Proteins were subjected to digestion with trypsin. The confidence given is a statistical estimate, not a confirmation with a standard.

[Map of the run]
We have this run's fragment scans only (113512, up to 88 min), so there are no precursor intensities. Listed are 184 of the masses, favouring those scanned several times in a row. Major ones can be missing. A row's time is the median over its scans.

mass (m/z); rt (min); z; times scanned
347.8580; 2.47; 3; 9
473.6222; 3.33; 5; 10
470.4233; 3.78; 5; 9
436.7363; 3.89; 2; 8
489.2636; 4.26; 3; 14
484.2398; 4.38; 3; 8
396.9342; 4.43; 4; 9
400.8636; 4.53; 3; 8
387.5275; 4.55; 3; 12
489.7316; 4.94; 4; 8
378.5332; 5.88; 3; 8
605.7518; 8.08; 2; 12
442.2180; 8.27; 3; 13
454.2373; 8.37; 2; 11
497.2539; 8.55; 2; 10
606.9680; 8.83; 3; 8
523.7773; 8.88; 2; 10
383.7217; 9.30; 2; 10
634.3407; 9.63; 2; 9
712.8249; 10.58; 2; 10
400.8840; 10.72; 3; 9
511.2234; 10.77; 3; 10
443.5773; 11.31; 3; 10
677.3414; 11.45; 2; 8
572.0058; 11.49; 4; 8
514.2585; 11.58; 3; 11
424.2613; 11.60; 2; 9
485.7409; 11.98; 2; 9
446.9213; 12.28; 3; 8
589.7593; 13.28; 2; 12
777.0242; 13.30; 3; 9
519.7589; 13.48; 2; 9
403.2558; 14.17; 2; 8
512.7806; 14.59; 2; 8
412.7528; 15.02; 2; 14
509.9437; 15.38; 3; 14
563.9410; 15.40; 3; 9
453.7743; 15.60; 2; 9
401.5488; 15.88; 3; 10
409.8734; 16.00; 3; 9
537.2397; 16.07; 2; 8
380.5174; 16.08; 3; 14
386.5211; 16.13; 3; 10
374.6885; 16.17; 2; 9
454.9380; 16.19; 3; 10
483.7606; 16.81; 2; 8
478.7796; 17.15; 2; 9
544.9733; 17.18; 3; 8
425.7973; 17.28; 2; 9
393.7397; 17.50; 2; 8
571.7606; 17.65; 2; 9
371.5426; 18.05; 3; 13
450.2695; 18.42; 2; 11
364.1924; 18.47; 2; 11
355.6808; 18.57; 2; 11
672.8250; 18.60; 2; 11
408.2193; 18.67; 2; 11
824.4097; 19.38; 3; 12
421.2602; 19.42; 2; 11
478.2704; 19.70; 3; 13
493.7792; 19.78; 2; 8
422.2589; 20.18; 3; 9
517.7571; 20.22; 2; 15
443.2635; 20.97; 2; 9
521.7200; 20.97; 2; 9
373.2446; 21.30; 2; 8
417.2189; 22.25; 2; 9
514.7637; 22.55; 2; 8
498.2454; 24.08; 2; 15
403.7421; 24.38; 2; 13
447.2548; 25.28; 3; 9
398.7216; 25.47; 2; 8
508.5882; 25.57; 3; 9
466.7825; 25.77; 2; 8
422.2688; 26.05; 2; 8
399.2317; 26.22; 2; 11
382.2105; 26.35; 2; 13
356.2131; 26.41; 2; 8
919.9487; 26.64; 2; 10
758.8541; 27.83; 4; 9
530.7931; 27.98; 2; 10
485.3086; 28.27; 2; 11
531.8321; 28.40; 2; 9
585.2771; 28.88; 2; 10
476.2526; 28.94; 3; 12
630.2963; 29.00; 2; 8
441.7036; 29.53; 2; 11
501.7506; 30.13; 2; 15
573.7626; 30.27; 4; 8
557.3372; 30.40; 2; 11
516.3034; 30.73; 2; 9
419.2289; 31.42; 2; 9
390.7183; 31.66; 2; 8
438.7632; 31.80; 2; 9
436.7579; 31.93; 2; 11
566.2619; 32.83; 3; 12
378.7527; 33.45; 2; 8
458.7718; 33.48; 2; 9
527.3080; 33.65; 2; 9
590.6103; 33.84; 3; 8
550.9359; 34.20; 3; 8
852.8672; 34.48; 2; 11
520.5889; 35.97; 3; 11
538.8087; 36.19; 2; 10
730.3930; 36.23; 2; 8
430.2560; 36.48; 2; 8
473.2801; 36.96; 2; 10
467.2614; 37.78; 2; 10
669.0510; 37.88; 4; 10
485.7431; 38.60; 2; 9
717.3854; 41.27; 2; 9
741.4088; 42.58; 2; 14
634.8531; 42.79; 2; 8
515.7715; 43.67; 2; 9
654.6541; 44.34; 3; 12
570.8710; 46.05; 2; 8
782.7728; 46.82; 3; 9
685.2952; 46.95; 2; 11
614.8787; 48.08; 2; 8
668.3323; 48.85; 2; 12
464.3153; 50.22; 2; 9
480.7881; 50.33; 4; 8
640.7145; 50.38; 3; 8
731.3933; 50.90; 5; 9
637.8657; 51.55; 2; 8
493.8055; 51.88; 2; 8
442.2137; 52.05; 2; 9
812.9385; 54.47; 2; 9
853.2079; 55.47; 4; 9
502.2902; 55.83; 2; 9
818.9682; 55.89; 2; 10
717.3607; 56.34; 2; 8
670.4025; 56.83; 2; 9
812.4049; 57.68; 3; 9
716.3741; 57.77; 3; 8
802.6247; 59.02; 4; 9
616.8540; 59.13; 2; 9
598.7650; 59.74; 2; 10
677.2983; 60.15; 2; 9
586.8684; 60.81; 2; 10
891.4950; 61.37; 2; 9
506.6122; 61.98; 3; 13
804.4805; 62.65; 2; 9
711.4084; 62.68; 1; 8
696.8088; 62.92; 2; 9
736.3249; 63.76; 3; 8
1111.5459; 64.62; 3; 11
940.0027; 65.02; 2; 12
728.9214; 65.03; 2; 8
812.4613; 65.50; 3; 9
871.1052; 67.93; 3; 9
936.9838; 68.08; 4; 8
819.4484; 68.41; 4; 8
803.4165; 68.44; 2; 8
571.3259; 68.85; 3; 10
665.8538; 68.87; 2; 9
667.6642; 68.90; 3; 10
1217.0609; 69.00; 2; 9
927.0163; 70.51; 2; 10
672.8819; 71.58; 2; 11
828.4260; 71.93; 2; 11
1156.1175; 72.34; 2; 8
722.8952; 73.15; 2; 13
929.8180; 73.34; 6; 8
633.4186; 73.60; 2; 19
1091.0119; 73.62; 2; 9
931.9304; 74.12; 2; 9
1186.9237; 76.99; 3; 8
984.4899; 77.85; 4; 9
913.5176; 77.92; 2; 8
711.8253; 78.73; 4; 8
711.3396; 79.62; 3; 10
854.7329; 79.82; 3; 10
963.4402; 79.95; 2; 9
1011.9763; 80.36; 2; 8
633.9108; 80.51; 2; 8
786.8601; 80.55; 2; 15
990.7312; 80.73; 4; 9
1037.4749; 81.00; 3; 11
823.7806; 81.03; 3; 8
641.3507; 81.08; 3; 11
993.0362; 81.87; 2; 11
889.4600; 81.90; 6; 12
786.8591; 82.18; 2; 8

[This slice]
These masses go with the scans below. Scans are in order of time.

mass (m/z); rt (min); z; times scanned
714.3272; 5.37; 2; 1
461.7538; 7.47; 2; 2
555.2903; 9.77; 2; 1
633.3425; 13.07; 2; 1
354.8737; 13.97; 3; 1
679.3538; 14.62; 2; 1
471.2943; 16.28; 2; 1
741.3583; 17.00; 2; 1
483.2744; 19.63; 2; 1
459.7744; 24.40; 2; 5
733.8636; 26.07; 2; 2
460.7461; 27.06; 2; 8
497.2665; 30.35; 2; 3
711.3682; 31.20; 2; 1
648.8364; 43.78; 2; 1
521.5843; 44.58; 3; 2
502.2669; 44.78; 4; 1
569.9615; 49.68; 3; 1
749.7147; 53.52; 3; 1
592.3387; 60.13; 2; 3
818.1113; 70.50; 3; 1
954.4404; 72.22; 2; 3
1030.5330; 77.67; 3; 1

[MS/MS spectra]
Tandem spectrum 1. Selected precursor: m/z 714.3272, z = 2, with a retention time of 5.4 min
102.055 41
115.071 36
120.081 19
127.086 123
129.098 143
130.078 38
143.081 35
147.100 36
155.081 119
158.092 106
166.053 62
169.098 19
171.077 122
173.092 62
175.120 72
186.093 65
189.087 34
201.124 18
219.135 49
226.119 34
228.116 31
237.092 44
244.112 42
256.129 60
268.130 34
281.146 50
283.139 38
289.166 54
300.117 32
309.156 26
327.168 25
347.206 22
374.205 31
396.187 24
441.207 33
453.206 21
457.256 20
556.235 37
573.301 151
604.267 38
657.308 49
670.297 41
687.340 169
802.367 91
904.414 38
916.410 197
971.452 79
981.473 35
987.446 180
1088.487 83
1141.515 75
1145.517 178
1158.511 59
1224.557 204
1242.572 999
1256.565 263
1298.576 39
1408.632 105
Candidate: NAPGTANDNPETAR [secure]
Identified fragments: y12 (1242.57), y12-H2O (1224.56), y8 (916.41), y9 (987.45), y11 (1145.52), y6 (687.34), y5 (573.30), int PG-CO (127.09), int PG (155.08), a2 (158.09), y7 (802.37), y10 (1088.49), y1 (175.12), int TA (173.09), int PGT (256.13), y13++ (657.31), immonium E (102.06), b3 (283.14), int PGTAND (556.24), int APG (226.12), b5 (441.21), int APGT (327.17), y3 (347.21), int AP (169.10)

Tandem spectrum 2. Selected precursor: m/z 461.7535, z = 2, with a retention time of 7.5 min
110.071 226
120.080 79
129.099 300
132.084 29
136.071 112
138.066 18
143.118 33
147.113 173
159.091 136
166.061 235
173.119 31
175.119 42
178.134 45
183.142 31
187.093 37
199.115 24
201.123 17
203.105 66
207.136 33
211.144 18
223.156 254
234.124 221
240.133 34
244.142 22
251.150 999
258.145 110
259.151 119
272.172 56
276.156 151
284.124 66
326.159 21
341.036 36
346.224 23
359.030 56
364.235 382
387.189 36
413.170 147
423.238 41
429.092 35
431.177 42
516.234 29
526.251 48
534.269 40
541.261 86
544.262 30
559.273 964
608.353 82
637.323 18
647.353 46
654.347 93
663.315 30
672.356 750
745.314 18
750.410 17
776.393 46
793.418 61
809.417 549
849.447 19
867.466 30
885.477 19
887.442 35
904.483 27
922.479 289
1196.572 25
Candidate: LHLPGEEK [secure]
Identified fragments: b2 (251.15), y5 (559.27), y6 (672.36), y7 (809.42), b3 (364.24), a2 (223.16), immonium H (110.07), y1 (147.11), y2 (276.16), int PGEE (413.17), y2-H2O (258.15), y6-H2O (654.35), y5-H2O (541.26), int PGE (284.12), b7 (776.39), b6 (647.35), y3-H2O (387.19), b3-H2O (346.22), int LP (211.14)

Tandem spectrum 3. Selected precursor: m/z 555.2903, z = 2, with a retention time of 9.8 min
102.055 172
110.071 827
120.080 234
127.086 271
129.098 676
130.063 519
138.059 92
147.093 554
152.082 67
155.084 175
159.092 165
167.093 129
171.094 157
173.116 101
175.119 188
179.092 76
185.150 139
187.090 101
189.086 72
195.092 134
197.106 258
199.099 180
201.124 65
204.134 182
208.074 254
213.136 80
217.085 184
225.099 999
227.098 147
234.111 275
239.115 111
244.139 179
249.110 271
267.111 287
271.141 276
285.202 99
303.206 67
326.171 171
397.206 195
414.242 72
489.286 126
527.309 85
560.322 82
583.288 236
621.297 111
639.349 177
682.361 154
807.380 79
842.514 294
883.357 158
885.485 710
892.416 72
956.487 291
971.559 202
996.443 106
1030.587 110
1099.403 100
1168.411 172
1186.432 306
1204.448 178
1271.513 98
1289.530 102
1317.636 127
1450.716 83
Candidate: SHPEVAWVGK [secure]
Identified fragments: b2 (225.10), immonium H (110.07), y8 (885.49), a2 (197.11), int PEVAW (583.29), int PEVA (397.21), y2 (204.13), immonium E (102.06), int PEV (326.17), immonium W (159.09), int PEVAWV (682.36), y4 (489.29), b6 (621.30), y5 (560.32), b7 (807.38), y3 (303.21)

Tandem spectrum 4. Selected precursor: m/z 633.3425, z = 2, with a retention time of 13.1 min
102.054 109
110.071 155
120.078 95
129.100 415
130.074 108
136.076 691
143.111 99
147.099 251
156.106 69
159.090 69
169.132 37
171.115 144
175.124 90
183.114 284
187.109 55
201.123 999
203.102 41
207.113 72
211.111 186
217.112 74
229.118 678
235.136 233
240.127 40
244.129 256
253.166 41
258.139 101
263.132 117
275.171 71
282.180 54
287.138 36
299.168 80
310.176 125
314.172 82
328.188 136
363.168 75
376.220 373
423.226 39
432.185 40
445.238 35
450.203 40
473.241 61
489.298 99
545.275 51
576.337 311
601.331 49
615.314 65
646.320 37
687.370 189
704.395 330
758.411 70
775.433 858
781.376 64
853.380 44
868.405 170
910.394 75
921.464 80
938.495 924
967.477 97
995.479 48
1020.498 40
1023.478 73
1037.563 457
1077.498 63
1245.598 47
Candidate: EVVYAQSITQK [secure]
Identified fragments: a2 (201.12), y8 (938.50), y7 (775.43), immonium Y (136.08), b2 (229.12), y9 (1037.56), y3 (376.22), y6 (704.40), y5 (576.34), y6-NH3 (687.37), b2-H2O (211.11), b3 (328.19), b3-H2O (310.18), a1 (102.05), y8-NH3 (921.46), int YAQ (363.17), y2 (275.17), y7-NH3 (758.41), b4-H2O (473.24), int AQS (287.14)

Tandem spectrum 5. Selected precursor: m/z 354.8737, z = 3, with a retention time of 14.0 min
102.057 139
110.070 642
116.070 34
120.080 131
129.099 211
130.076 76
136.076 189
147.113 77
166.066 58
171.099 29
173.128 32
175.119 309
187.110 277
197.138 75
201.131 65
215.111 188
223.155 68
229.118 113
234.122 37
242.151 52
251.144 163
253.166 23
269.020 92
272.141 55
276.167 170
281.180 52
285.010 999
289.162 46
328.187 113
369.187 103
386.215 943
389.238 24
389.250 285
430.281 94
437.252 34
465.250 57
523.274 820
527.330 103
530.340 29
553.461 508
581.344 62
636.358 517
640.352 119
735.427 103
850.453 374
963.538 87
Candidate: VIDVLHPNR [secure]
Identified fragments: y3 (386.22), y4 (523.27), immonium H (110.07), y5 (636.36), y7 (850.45), y1 (175.12), b3 (328.19), int ID (229.12), y3-NH3 (369.19), y6 (735.43), y8 (963.54), y2 (289.16)

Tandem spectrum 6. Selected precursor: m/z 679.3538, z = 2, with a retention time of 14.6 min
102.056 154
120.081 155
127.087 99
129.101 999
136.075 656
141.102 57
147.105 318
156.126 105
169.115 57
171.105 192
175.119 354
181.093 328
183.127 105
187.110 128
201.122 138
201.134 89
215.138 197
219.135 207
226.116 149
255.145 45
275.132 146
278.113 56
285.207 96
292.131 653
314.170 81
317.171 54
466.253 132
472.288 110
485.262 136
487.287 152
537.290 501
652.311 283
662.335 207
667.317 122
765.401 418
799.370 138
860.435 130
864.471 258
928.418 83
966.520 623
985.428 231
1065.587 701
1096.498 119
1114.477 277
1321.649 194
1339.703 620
Candidate: no peptide assigned

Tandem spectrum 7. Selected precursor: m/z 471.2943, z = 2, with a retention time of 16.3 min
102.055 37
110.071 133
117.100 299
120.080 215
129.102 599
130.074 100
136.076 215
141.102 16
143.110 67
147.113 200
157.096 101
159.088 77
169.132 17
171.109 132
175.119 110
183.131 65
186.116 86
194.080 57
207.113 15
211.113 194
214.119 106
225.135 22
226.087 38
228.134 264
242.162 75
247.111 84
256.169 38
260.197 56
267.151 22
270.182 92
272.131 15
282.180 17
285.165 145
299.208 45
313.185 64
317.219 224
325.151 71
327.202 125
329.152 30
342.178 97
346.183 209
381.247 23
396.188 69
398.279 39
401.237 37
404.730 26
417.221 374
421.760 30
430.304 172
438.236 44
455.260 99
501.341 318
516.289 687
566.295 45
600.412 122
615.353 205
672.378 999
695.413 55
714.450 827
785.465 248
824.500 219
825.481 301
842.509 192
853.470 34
Candidate: VQNVALGIK [secure]
Identified fragments: y7 (714.45), y1-H2O (129.10), y5 (501.34), y8-NH3 (825.48), b2 (228.13), y3 (317.22), y1 (147.11), y8 (842.51), y4 (430.30), y6 (600.41), b3 (342.18), b3-NH3 (325.15), y2 (260.20), y3-H2O (299.21), y8++ (421.76)

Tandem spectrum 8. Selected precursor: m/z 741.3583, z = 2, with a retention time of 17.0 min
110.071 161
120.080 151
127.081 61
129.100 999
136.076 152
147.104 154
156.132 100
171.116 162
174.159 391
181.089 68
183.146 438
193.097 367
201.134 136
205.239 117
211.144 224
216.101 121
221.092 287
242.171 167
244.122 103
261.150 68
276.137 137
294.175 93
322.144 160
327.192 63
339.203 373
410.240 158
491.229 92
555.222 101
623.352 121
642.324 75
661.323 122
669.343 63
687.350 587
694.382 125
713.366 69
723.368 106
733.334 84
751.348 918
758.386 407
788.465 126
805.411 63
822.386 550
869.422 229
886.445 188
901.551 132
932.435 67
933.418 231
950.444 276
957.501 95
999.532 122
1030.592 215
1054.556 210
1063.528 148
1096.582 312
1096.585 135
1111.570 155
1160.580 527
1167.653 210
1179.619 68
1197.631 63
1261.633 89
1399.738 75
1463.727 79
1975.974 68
Candidate: GYTPLQAPVM(ox)M(ox)NK [secure]
Identified fragments: y6 (751.35), y6-CH4SO (687.35), y7 (822.39), y10 (1160.58), y7-CH4SO (758.39), int PLQ (339.20), a2 (193.10), y10-CH4SO (1096.58), b2 (221.09), y8 (950.44), y8-NH3 (933.42), y8-CH4SO (886.45), int PLQA (410.24), immonium Y (136.08), y9 (1063.53), y9-CH4SO (999.53), y4 (555.22), y4-CH4SO (491.23), y11 (1261.63), b6-H2O (642.32), b7-H2O (713.37), y11-CH4SO (1197.63)

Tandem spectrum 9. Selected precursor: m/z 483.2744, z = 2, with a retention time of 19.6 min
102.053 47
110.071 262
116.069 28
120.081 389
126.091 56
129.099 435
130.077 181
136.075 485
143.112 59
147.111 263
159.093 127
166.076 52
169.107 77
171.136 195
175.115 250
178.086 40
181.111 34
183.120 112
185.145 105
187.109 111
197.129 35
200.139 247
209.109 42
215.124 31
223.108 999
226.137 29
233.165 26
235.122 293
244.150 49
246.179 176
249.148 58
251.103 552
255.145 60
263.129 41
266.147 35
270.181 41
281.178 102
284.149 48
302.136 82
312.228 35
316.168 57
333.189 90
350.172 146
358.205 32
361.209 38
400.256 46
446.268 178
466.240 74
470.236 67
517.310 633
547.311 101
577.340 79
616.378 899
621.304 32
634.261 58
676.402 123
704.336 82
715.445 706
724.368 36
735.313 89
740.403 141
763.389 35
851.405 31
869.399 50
Candidate: SYVVALSAR [secure]
Identified fragments: a2 (223.11), y6 (616.38), y7 (715.45), y5 (517.31), b2 (251.10), immonium Y (136.08), y4 (446.27), b3 (350.17), y3 (333.19), int VVA (270.18), y4-NH3++ (215.12)

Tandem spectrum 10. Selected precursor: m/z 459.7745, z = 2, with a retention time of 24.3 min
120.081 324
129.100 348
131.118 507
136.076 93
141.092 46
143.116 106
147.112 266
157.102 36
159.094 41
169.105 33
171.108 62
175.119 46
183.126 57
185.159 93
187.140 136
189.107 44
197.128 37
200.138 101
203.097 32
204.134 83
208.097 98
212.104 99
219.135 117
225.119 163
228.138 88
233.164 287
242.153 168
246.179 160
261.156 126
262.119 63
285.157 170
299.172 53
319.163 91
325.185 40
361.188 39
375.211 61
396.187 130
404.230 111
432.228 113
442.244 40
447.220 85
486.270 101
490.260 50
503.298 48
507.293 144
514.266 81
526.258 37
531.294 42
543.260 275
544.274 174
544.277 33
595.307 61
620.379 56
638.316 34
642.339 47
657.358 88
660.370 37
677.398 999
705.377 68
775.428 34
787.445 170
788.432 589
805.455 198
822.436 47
Candidate: LQGLNFVK [secure]
Identified fragments: y6 (677.40), y7-NH3 (788.43), immonium F (120.08), y1 (147.11), y7 (805.46), int GLN (285.16), b2 (242.15), b2-NH3 (225.12), y2 (246.18), y4 (507.29), y5 (620.38), b3 (299.17), y4-NH3 (490.26), int NFV (361.19), y6-NH3 (660.37)

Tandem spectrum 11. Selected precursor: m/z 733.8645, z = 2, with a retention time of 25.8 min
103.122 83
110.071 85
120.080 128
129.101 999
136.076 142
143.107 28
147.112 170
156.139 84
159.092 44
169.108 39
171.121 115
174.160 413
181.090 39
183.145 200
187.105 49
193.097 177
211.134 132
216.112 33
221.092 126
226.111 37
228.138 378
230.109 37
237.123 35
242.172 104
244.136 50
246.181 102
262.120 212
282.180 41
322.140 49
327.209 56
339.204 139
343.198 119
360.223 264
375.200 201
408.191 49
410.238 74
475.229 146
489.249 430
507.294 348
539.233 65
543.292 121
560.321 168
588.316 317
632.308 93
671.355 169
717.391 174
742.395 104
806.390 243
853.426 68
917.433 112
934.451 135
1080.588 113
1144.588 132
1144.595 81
Candidate: GYTPLQAPVMM(ox)NK via the M+1 peak [probable]
Identified fragments: y1-H2O (129.10), y7 (806.39), a2 (193.10), y1 (147.11), y6-CH4SO (671.36), immonium Y (136.08), y8 (934.45), y10 (1144.59), b2 (221.09), y10-CH4SO (1080.59), y7-CH4SO (742.40), y4 (539.23), b3 (322.14), y3 (408.19)

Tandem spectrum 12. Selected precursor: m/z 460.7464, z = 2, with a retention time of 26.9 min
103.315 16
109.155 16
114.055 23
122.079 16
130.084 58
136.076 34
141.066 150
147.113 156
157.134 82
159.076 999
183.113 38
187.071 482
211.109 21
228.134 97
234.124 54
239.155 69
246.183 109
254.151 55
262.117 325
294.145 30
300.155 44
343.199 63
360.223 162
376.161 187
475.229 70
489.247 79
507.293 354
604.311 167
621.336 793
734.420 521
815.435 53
Candidate: DALNFNVK [secure]
Identified fragments: a2 (159.08), y5 (621.34), y6 (734.42), b2 (187.07), y4 (507.29), int NF (262.12), int NFN (376.16), y5-NH3 (604.31), y3 (360.22), y1 (147.11), y2 (246.18), int LN (228.13), int LNFN (489.25), int NFNV (475.23), y3-NH3 (343.20), y4++ (254.15), int NF-CO (234.12), b3 (300.16)

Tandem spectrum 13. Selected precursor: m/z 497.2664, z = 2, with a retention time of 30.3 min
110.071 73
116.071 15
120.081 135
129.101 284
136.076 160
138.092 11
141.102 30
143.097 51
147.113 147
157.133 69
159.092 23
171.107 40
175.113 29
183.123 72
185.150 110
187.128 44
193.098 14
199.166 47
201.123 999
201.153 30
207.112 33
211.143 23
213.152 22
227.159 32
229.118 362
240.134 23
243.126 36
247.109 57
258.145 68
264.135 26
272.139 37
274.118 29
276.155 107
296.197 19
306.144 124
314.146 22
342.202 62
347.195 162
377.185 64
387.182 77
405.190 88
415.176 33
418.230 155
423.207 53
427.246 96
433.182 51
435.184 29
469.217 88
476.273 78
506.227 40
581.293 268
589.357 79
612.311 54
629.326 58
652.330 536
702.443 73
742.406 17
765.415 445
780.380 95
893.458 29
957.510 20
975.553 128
Candidate: DLLAYAAEK [secure]
Identified fragments: a2 (201.12), y6 (652.33), y7 (765.42), b2 (229.12), y1-H2O (129.10), y5 (581.29), y3 (347.20), immonium Y (136.08), y4 (418.23), y1 (147.11), int AYA (306.14), y2 (276.16), y2-H2O (258.15), int AYAA (377.19), b3 (342.20), b6-H2O (629.33), int YAAE (435.18)

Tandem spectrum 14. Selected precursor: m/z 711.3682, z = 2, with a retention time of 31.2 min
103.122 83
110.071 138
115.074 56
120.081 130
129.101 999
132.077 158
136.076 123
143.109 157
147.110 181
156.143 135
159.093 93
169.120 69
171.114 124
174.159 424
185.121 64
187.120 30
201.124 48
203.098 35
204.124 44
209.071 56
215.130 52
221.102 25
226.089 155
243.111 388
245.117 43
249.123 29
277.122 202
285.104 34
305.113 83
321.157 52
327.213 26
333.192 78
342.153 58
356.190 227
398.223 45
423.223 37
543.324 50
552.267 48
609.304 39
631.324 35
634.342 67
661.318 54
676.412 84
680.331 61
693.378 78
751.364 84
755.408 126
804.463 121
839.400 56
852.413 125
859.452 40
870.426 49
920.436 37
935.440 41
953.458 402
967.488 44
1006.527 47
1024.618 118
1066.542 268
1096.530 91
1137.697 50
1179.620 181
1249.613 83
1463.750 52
Candidate: NQLITTAQEFEK [secure]
Identified fragments: y1-H2O (129.10), y8 (953.46), b2 (243.11), y9 (1066.54), b3 (356.19), y1 (147.11), y10 (1179.62), immonium F (120.08), y7 (852.41), y6 (751.36), y5 (680.33), y4 (552.27), y8-H2O (935.44), y3 (423.22)

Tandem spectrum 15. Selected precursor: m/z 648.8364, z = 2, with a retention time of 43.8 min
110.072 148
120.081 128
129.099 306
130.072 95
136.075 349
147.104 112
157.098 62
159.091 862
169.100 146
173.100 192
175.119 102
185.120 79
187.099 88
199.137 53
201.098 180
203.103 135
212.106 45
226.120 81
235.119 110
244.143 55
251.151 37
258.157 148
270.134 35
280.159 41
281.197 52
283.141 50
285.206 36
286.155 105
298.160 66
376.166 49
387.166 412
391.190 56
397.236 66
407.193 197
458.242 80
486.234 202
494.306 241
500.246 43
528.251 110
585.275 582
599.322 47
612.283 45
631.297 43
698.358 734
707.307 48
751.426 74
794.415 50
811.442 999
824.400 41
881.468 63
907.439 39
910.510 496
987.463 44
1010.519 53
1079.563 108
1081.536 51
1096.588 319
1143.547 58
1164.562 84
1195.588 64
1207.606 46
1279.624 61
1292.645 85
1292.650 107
Candidate: AEWVILGHSER [secure]
Identified fragments: y7 (811.44), immonium W (159.09), y6 (698.36), y5 (585.28), y8 (910.51), b3 (387.17), y9 (1096.59), b4 (486.23), immonium H (110.07), y4 (528.25), y9-NH3 (1079.56), y2-H2O (286.16), y1 (175.12), a4 (458.24), y3 (391.19), y7-NH3 (794.42), b5 (599.32)

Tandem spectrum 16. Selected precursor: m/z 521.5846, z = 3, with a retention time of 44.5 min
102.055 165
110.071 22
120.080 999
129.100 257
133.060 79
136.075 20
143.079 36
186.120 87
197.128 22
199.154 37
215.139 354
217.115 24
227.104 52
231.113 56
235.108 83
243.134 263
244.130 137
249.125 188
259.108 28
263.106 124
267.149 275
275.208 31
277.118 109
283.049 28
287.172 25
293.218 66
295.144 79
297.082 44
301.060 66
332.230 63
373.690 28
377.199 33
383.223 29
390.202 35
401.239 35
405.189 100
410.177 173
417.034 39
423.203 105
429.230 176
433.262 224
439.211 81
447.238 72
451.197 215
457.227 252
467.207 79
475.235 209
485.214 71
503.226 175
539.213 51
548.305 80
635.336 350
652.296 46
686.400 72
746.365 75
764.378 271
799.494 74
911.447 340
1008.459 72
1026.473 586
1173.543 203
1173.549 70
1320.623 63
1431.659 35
Candidate: IEFFDFESDTGKK [secure]
Identified fragments: immonium F (120.08), y9 (1026.47), a2 (215.14), y6 (635.34), y8 (911.45), int FF-CO (267.15), y7 (764.38), b2 (243.13), y10 (1173.54), int EF-CO (249.13), immonium E (102.06), int EF (277.12), y5 (548.31), int FF (295.14), y7-H2O (746.37), y9-H2O (1008.46), y3 (332.23), int EFFD (539.21), b5 (652.30), b3 (390.20), y2 (275.21), y7-H2O++ (373.69), int EF-H2O (259.11), int TGK (287.17)

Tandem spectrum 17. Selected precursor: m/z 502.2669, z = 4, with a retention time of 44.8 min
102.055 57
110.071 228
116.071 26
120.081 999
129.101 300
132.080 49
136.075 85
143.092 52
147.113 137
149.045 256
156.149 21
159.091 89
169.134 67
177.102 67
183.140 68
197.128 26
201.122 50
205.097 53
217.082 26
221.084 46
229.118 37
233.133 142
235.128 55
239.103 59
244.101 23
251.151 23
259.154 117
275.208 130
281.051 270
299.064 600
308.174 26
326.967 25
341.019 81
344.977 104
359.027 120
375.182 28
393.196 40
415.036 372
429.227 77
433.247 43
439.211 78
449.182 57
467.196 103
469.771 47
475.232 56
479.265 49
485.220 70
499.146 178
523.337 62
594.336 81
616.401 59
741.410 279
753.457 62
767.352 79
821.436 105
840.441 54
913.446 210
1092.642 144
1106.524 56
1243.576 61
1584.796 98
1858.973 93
Candidate: FGWDTHGLPIEHIIDKK [probable]
Identified fragments: immonium F (120.08), y1-H2O (129.10), immonium H (110.07), y9 (1092.64), y1 (147.11), y2 (275.21), y16 (1858.97), immonium W (159.09), a2 (177.10), y6 (753.46), y5 (616.40), immonium E (102.06), b2 (205.10), int HIID (479.27), y7-NH3++ (433.25)

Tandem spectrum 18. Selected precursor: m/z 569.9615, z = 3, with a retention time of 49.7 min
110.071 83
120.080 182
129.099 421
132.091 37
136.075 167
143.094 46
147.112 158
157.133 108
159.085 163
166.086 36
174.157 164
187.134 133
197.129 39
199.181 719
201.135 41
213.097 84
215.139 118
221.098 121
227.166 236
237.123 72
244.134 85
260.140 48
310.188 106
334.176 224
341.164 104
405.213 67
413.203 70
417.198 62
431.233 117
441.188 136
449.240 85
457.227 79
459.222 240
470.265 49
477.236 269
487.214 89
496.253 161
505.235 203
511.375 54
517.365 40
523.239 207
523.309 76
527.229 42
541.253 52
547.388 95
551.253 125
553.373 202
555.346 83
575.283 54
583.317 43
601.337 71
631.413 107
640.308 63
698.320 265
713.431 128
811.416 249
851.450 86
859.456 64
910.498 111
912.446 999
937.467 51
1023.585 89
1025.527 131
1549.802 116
Candidate: ASPDQWLVLDHLADK [probable]
Identified fragments: y7 (811.42), y1 (147.11), y13 (1549.80), y8 (910.50), y6-NH3++ (341.16), y9 (1023.59), y2-H2O (244.13), immonium H (110.07), y5 (583.32)

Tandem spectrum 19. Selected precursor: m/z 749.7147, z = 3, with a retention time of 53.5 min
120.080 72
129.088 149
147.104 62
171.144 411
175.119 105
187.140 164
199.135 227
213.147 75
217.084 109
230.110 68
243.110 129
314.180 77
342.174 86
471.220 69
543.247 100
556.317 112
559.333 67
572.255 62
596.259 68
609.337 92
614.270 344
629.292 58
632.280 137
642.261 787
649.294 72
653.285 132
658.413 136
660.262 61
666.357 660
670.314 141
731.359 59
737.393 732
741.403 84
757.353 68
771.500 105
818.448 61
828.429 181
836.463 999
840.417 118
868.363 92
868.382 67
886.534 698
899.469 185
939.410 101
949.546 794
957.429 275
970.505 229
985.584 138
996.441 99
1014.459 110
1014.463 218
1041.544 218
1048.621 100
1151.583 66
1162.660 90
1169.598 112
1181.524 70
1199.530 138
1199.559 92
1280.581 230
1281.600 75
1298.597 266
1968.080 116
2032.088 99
Candidate: QNVEQASEAGANVIVAGTSVFR [secure]
Identified fragments: y8 (836.46), y9 (949.55), y7 (737.39), y6 (666.36), b9 (957.43), b13 (1298.60), b13-H2O (1280.58), b6 (670.31), b12 (1199.53), b6-NH3 (653.29), b2 (243.11), b10 (1014.46), int SE (217.08), y1 (175.12), b9-H2O (939.41), y10 (1048.62), b10-H2O (996.44), y5 (609.34), y11 (1162.66), b3 (342.17), a3 (314.18), immonium F (120.08), b12-H2O (1181.52), b4 (471.22), b7 (757.35), b8-H2O (868.38), y8-H2O (818.45)

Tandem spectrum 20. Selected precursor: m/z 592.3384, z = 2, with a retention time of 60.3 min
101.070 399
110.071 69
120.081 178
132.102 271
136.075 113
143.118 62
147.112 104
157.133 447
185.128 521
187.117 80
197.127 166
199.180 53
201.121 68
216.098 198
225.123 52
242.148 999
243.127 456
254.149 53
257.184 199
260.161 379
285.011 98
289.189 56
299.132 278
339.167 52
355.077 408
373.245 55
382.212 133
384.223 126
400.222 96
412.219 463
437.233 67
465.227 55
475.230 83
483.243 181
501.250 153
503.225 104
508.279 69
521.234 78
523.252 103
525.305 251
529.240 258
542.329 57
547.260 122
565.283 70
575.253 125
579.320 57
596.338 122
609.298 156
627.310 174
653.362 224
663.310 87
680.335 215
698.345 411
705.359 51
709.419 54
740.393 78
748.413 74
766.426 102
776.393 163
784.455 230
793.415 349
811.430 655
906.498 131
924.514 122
Candidate: ALSQPSNLLQL [secure]
Identified fragments: y2-H2O (242.15), b8 (811.43), b2 (185.13), int PSNL (412.22), a2 (157.13), b7 (698.35), immonium Q (101.07), y2 (260.16), b8-H2O (793.42), int PSN (299.13), y1 (132.10), int PSNLL (525.31), y7 (784.46), int PSNLLQ (653.36), b7-H2O (680.34), b4-H2O (382.21), b9-H2O (906.50), b9 (924.51), b4 (400.22), y3 (373.25), b3-H2O (254.15)

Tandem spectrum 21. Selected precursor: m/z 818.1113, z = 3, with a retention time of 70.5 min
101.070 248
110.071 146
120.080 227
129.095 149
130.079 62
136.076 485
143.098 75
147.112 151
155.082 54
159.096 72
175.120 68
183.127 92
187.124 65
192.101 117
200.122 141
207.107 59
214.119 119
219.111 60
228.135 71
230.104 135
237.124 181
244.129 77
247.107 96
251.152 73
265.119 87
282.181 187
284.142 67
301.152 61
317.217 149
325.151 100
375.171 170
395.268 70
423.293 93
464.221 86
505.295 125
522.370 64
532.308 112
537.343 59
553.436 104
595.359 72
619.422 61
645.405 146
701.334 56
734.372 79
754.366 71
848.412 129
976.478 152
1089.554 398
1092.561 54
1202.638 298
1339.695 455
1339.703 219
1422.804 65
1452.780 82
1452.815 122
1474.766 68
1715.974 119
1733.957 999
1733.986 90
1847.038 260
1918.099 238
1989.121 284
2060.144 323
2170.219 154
Candidate: YTQAAALPALIHILQNSTNDGIK [secure]
Identified fragments: y16 (1733.96), immonium Y (136.08), y12 (1339.70), y10 (1089.55), y20 (2060.14), y11 (1202.64), y19 (1989.12), y17 (1847.04), immonium Q (101.07), y18 (1918.10), int ALP (282.18), a2 (237.12), b3-H2O (375.17), y21-H2O (2170.22), y9 (976.48), y1 (147.11), y3 (317.22), immonium H (110.07), int PALIHI (645.41), y8 (848.41), int AAA (214.12), b2-H2O (247.11), b2 (265.12), b4 (464.22), y13 (1452.78), y7 (734.37), int IH (251.15), int LPAL (395.27), int TQA (301.15)

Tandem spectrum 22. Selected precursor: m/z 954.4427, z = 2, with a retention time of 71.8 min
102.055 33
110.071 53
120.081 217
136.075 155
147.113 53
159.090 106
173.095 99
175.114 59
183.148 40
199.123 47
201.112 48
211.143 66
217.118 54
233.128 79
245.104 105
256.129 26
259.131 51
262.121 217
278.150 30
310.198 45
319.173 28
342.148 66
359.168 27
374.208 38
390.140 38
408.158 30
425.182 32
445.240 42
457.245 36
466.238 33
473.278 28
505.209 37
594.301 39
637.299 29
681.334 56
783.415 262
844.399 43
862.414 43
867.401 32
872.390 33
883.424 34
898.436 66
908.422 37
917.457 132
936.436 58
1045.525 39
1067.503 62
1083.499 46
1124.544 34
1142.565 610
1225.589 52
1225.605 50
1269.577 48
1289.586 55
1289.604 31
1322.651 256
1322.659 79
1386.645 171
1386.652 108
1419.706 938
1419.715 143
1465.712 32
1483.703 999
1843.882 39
Candidate: FNYPPM(ox)PFDGFLFGSR [secure]
Identified fragments: y13 (1483.70), y13-CH4SO (1419.71), y10 (1142.57), y7 (783.42), y12-CH4SO (1322.65), b2 (262.12), immonium F (120.08), immonium Y (136.08), y12 (1386.65), int PPM(ox) (342.15), y8 (898.44), y11-CH4SO (1225.61), b4-NH3 (505.21), y10-H2O (1124.54), y15-NH3++ (872.39), y4 (466.24), b3 (425.18), y11 (1289.60), b3-NH3 (408.16), y3 (319.17)

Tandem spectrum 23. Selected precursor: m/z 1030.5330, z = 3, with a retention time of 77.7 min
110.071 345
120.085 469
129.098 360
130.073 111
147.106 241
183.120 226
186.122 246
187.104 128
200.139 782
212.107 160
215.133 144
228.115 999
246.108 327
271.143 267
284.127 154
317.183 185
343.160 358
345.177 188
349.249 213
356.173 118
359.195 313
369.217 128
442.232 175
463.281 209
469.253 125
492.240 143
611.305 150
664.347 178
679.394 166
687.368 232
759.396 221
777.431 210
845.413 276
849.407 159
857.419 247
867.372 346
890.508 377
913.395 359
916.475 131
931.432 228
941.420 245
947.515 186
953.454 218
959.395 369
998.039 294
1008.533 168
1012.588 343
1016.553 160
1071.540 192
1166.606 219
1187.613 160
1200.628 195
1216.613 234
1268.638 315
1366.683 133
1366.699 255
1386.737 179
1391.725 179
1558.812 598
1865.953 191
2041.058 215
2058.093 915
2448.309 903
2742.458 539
Candidate: SSAVFM(ox)PQTTVHLLPASLNEFLSLQPDK via the M+3 peak [uncertain]
Identified fragments: y22 (2448.31), y14 (1558.81), y24 (2742.46), immonium H (110.07), b3 (246.11), y3 (359.20), y6 (687.37), b22++ (1200.63), b4 (345.18), y8 (947.52), a4 (317.18), b5 (492.24)

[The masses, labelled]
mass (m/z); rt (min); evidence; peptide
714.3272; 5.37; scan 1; NAPGTANDNPETAR
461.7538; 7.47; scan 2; LHLPGEEK
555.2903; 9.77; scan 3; SHPEVAWVGK
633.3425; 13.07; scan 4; EVVYAQSITQK
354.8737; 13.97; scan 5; VIDVLHPNR
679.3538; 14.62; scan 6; unlabelled
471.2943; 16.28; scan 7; VQNVALGIK
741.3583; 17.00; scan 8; GYTPLQAPVM(ox)M(ox)NK
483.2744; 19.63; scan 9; SYVVALSAR
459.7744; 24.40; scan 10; LQGLNFVK
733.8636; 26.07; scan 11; GYTPLQAPVMM(ox)NK via the M+1 peak
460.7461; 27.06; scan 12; DALNFNVK
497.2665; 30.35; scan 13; DLLAYAAEK
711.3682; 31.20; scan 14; NQLITTAQEFEK
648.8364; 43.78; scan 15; AEWVILGHSER
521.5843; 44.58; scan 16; IEFFDFESDTGKK
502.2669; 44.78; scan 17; FGWDTHGLPIEHIIDKK
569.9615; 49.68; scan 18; ASPDQWLVLDHLADK
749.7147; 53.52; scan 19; QNVEQASEAGANVIVAGTSVFR
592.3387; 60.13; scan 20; ALSQPSNLLQL
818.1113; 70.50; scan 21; YTQAAALPALIHILQNSTNDGIK
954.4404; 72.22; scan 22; FNYPPM(ox)PFDGFLFGSR
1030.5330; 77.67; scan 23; SSAVFM(ox)PQTTVHLLPASLNEFLSLQPDK via the M+3 peak (uncertain)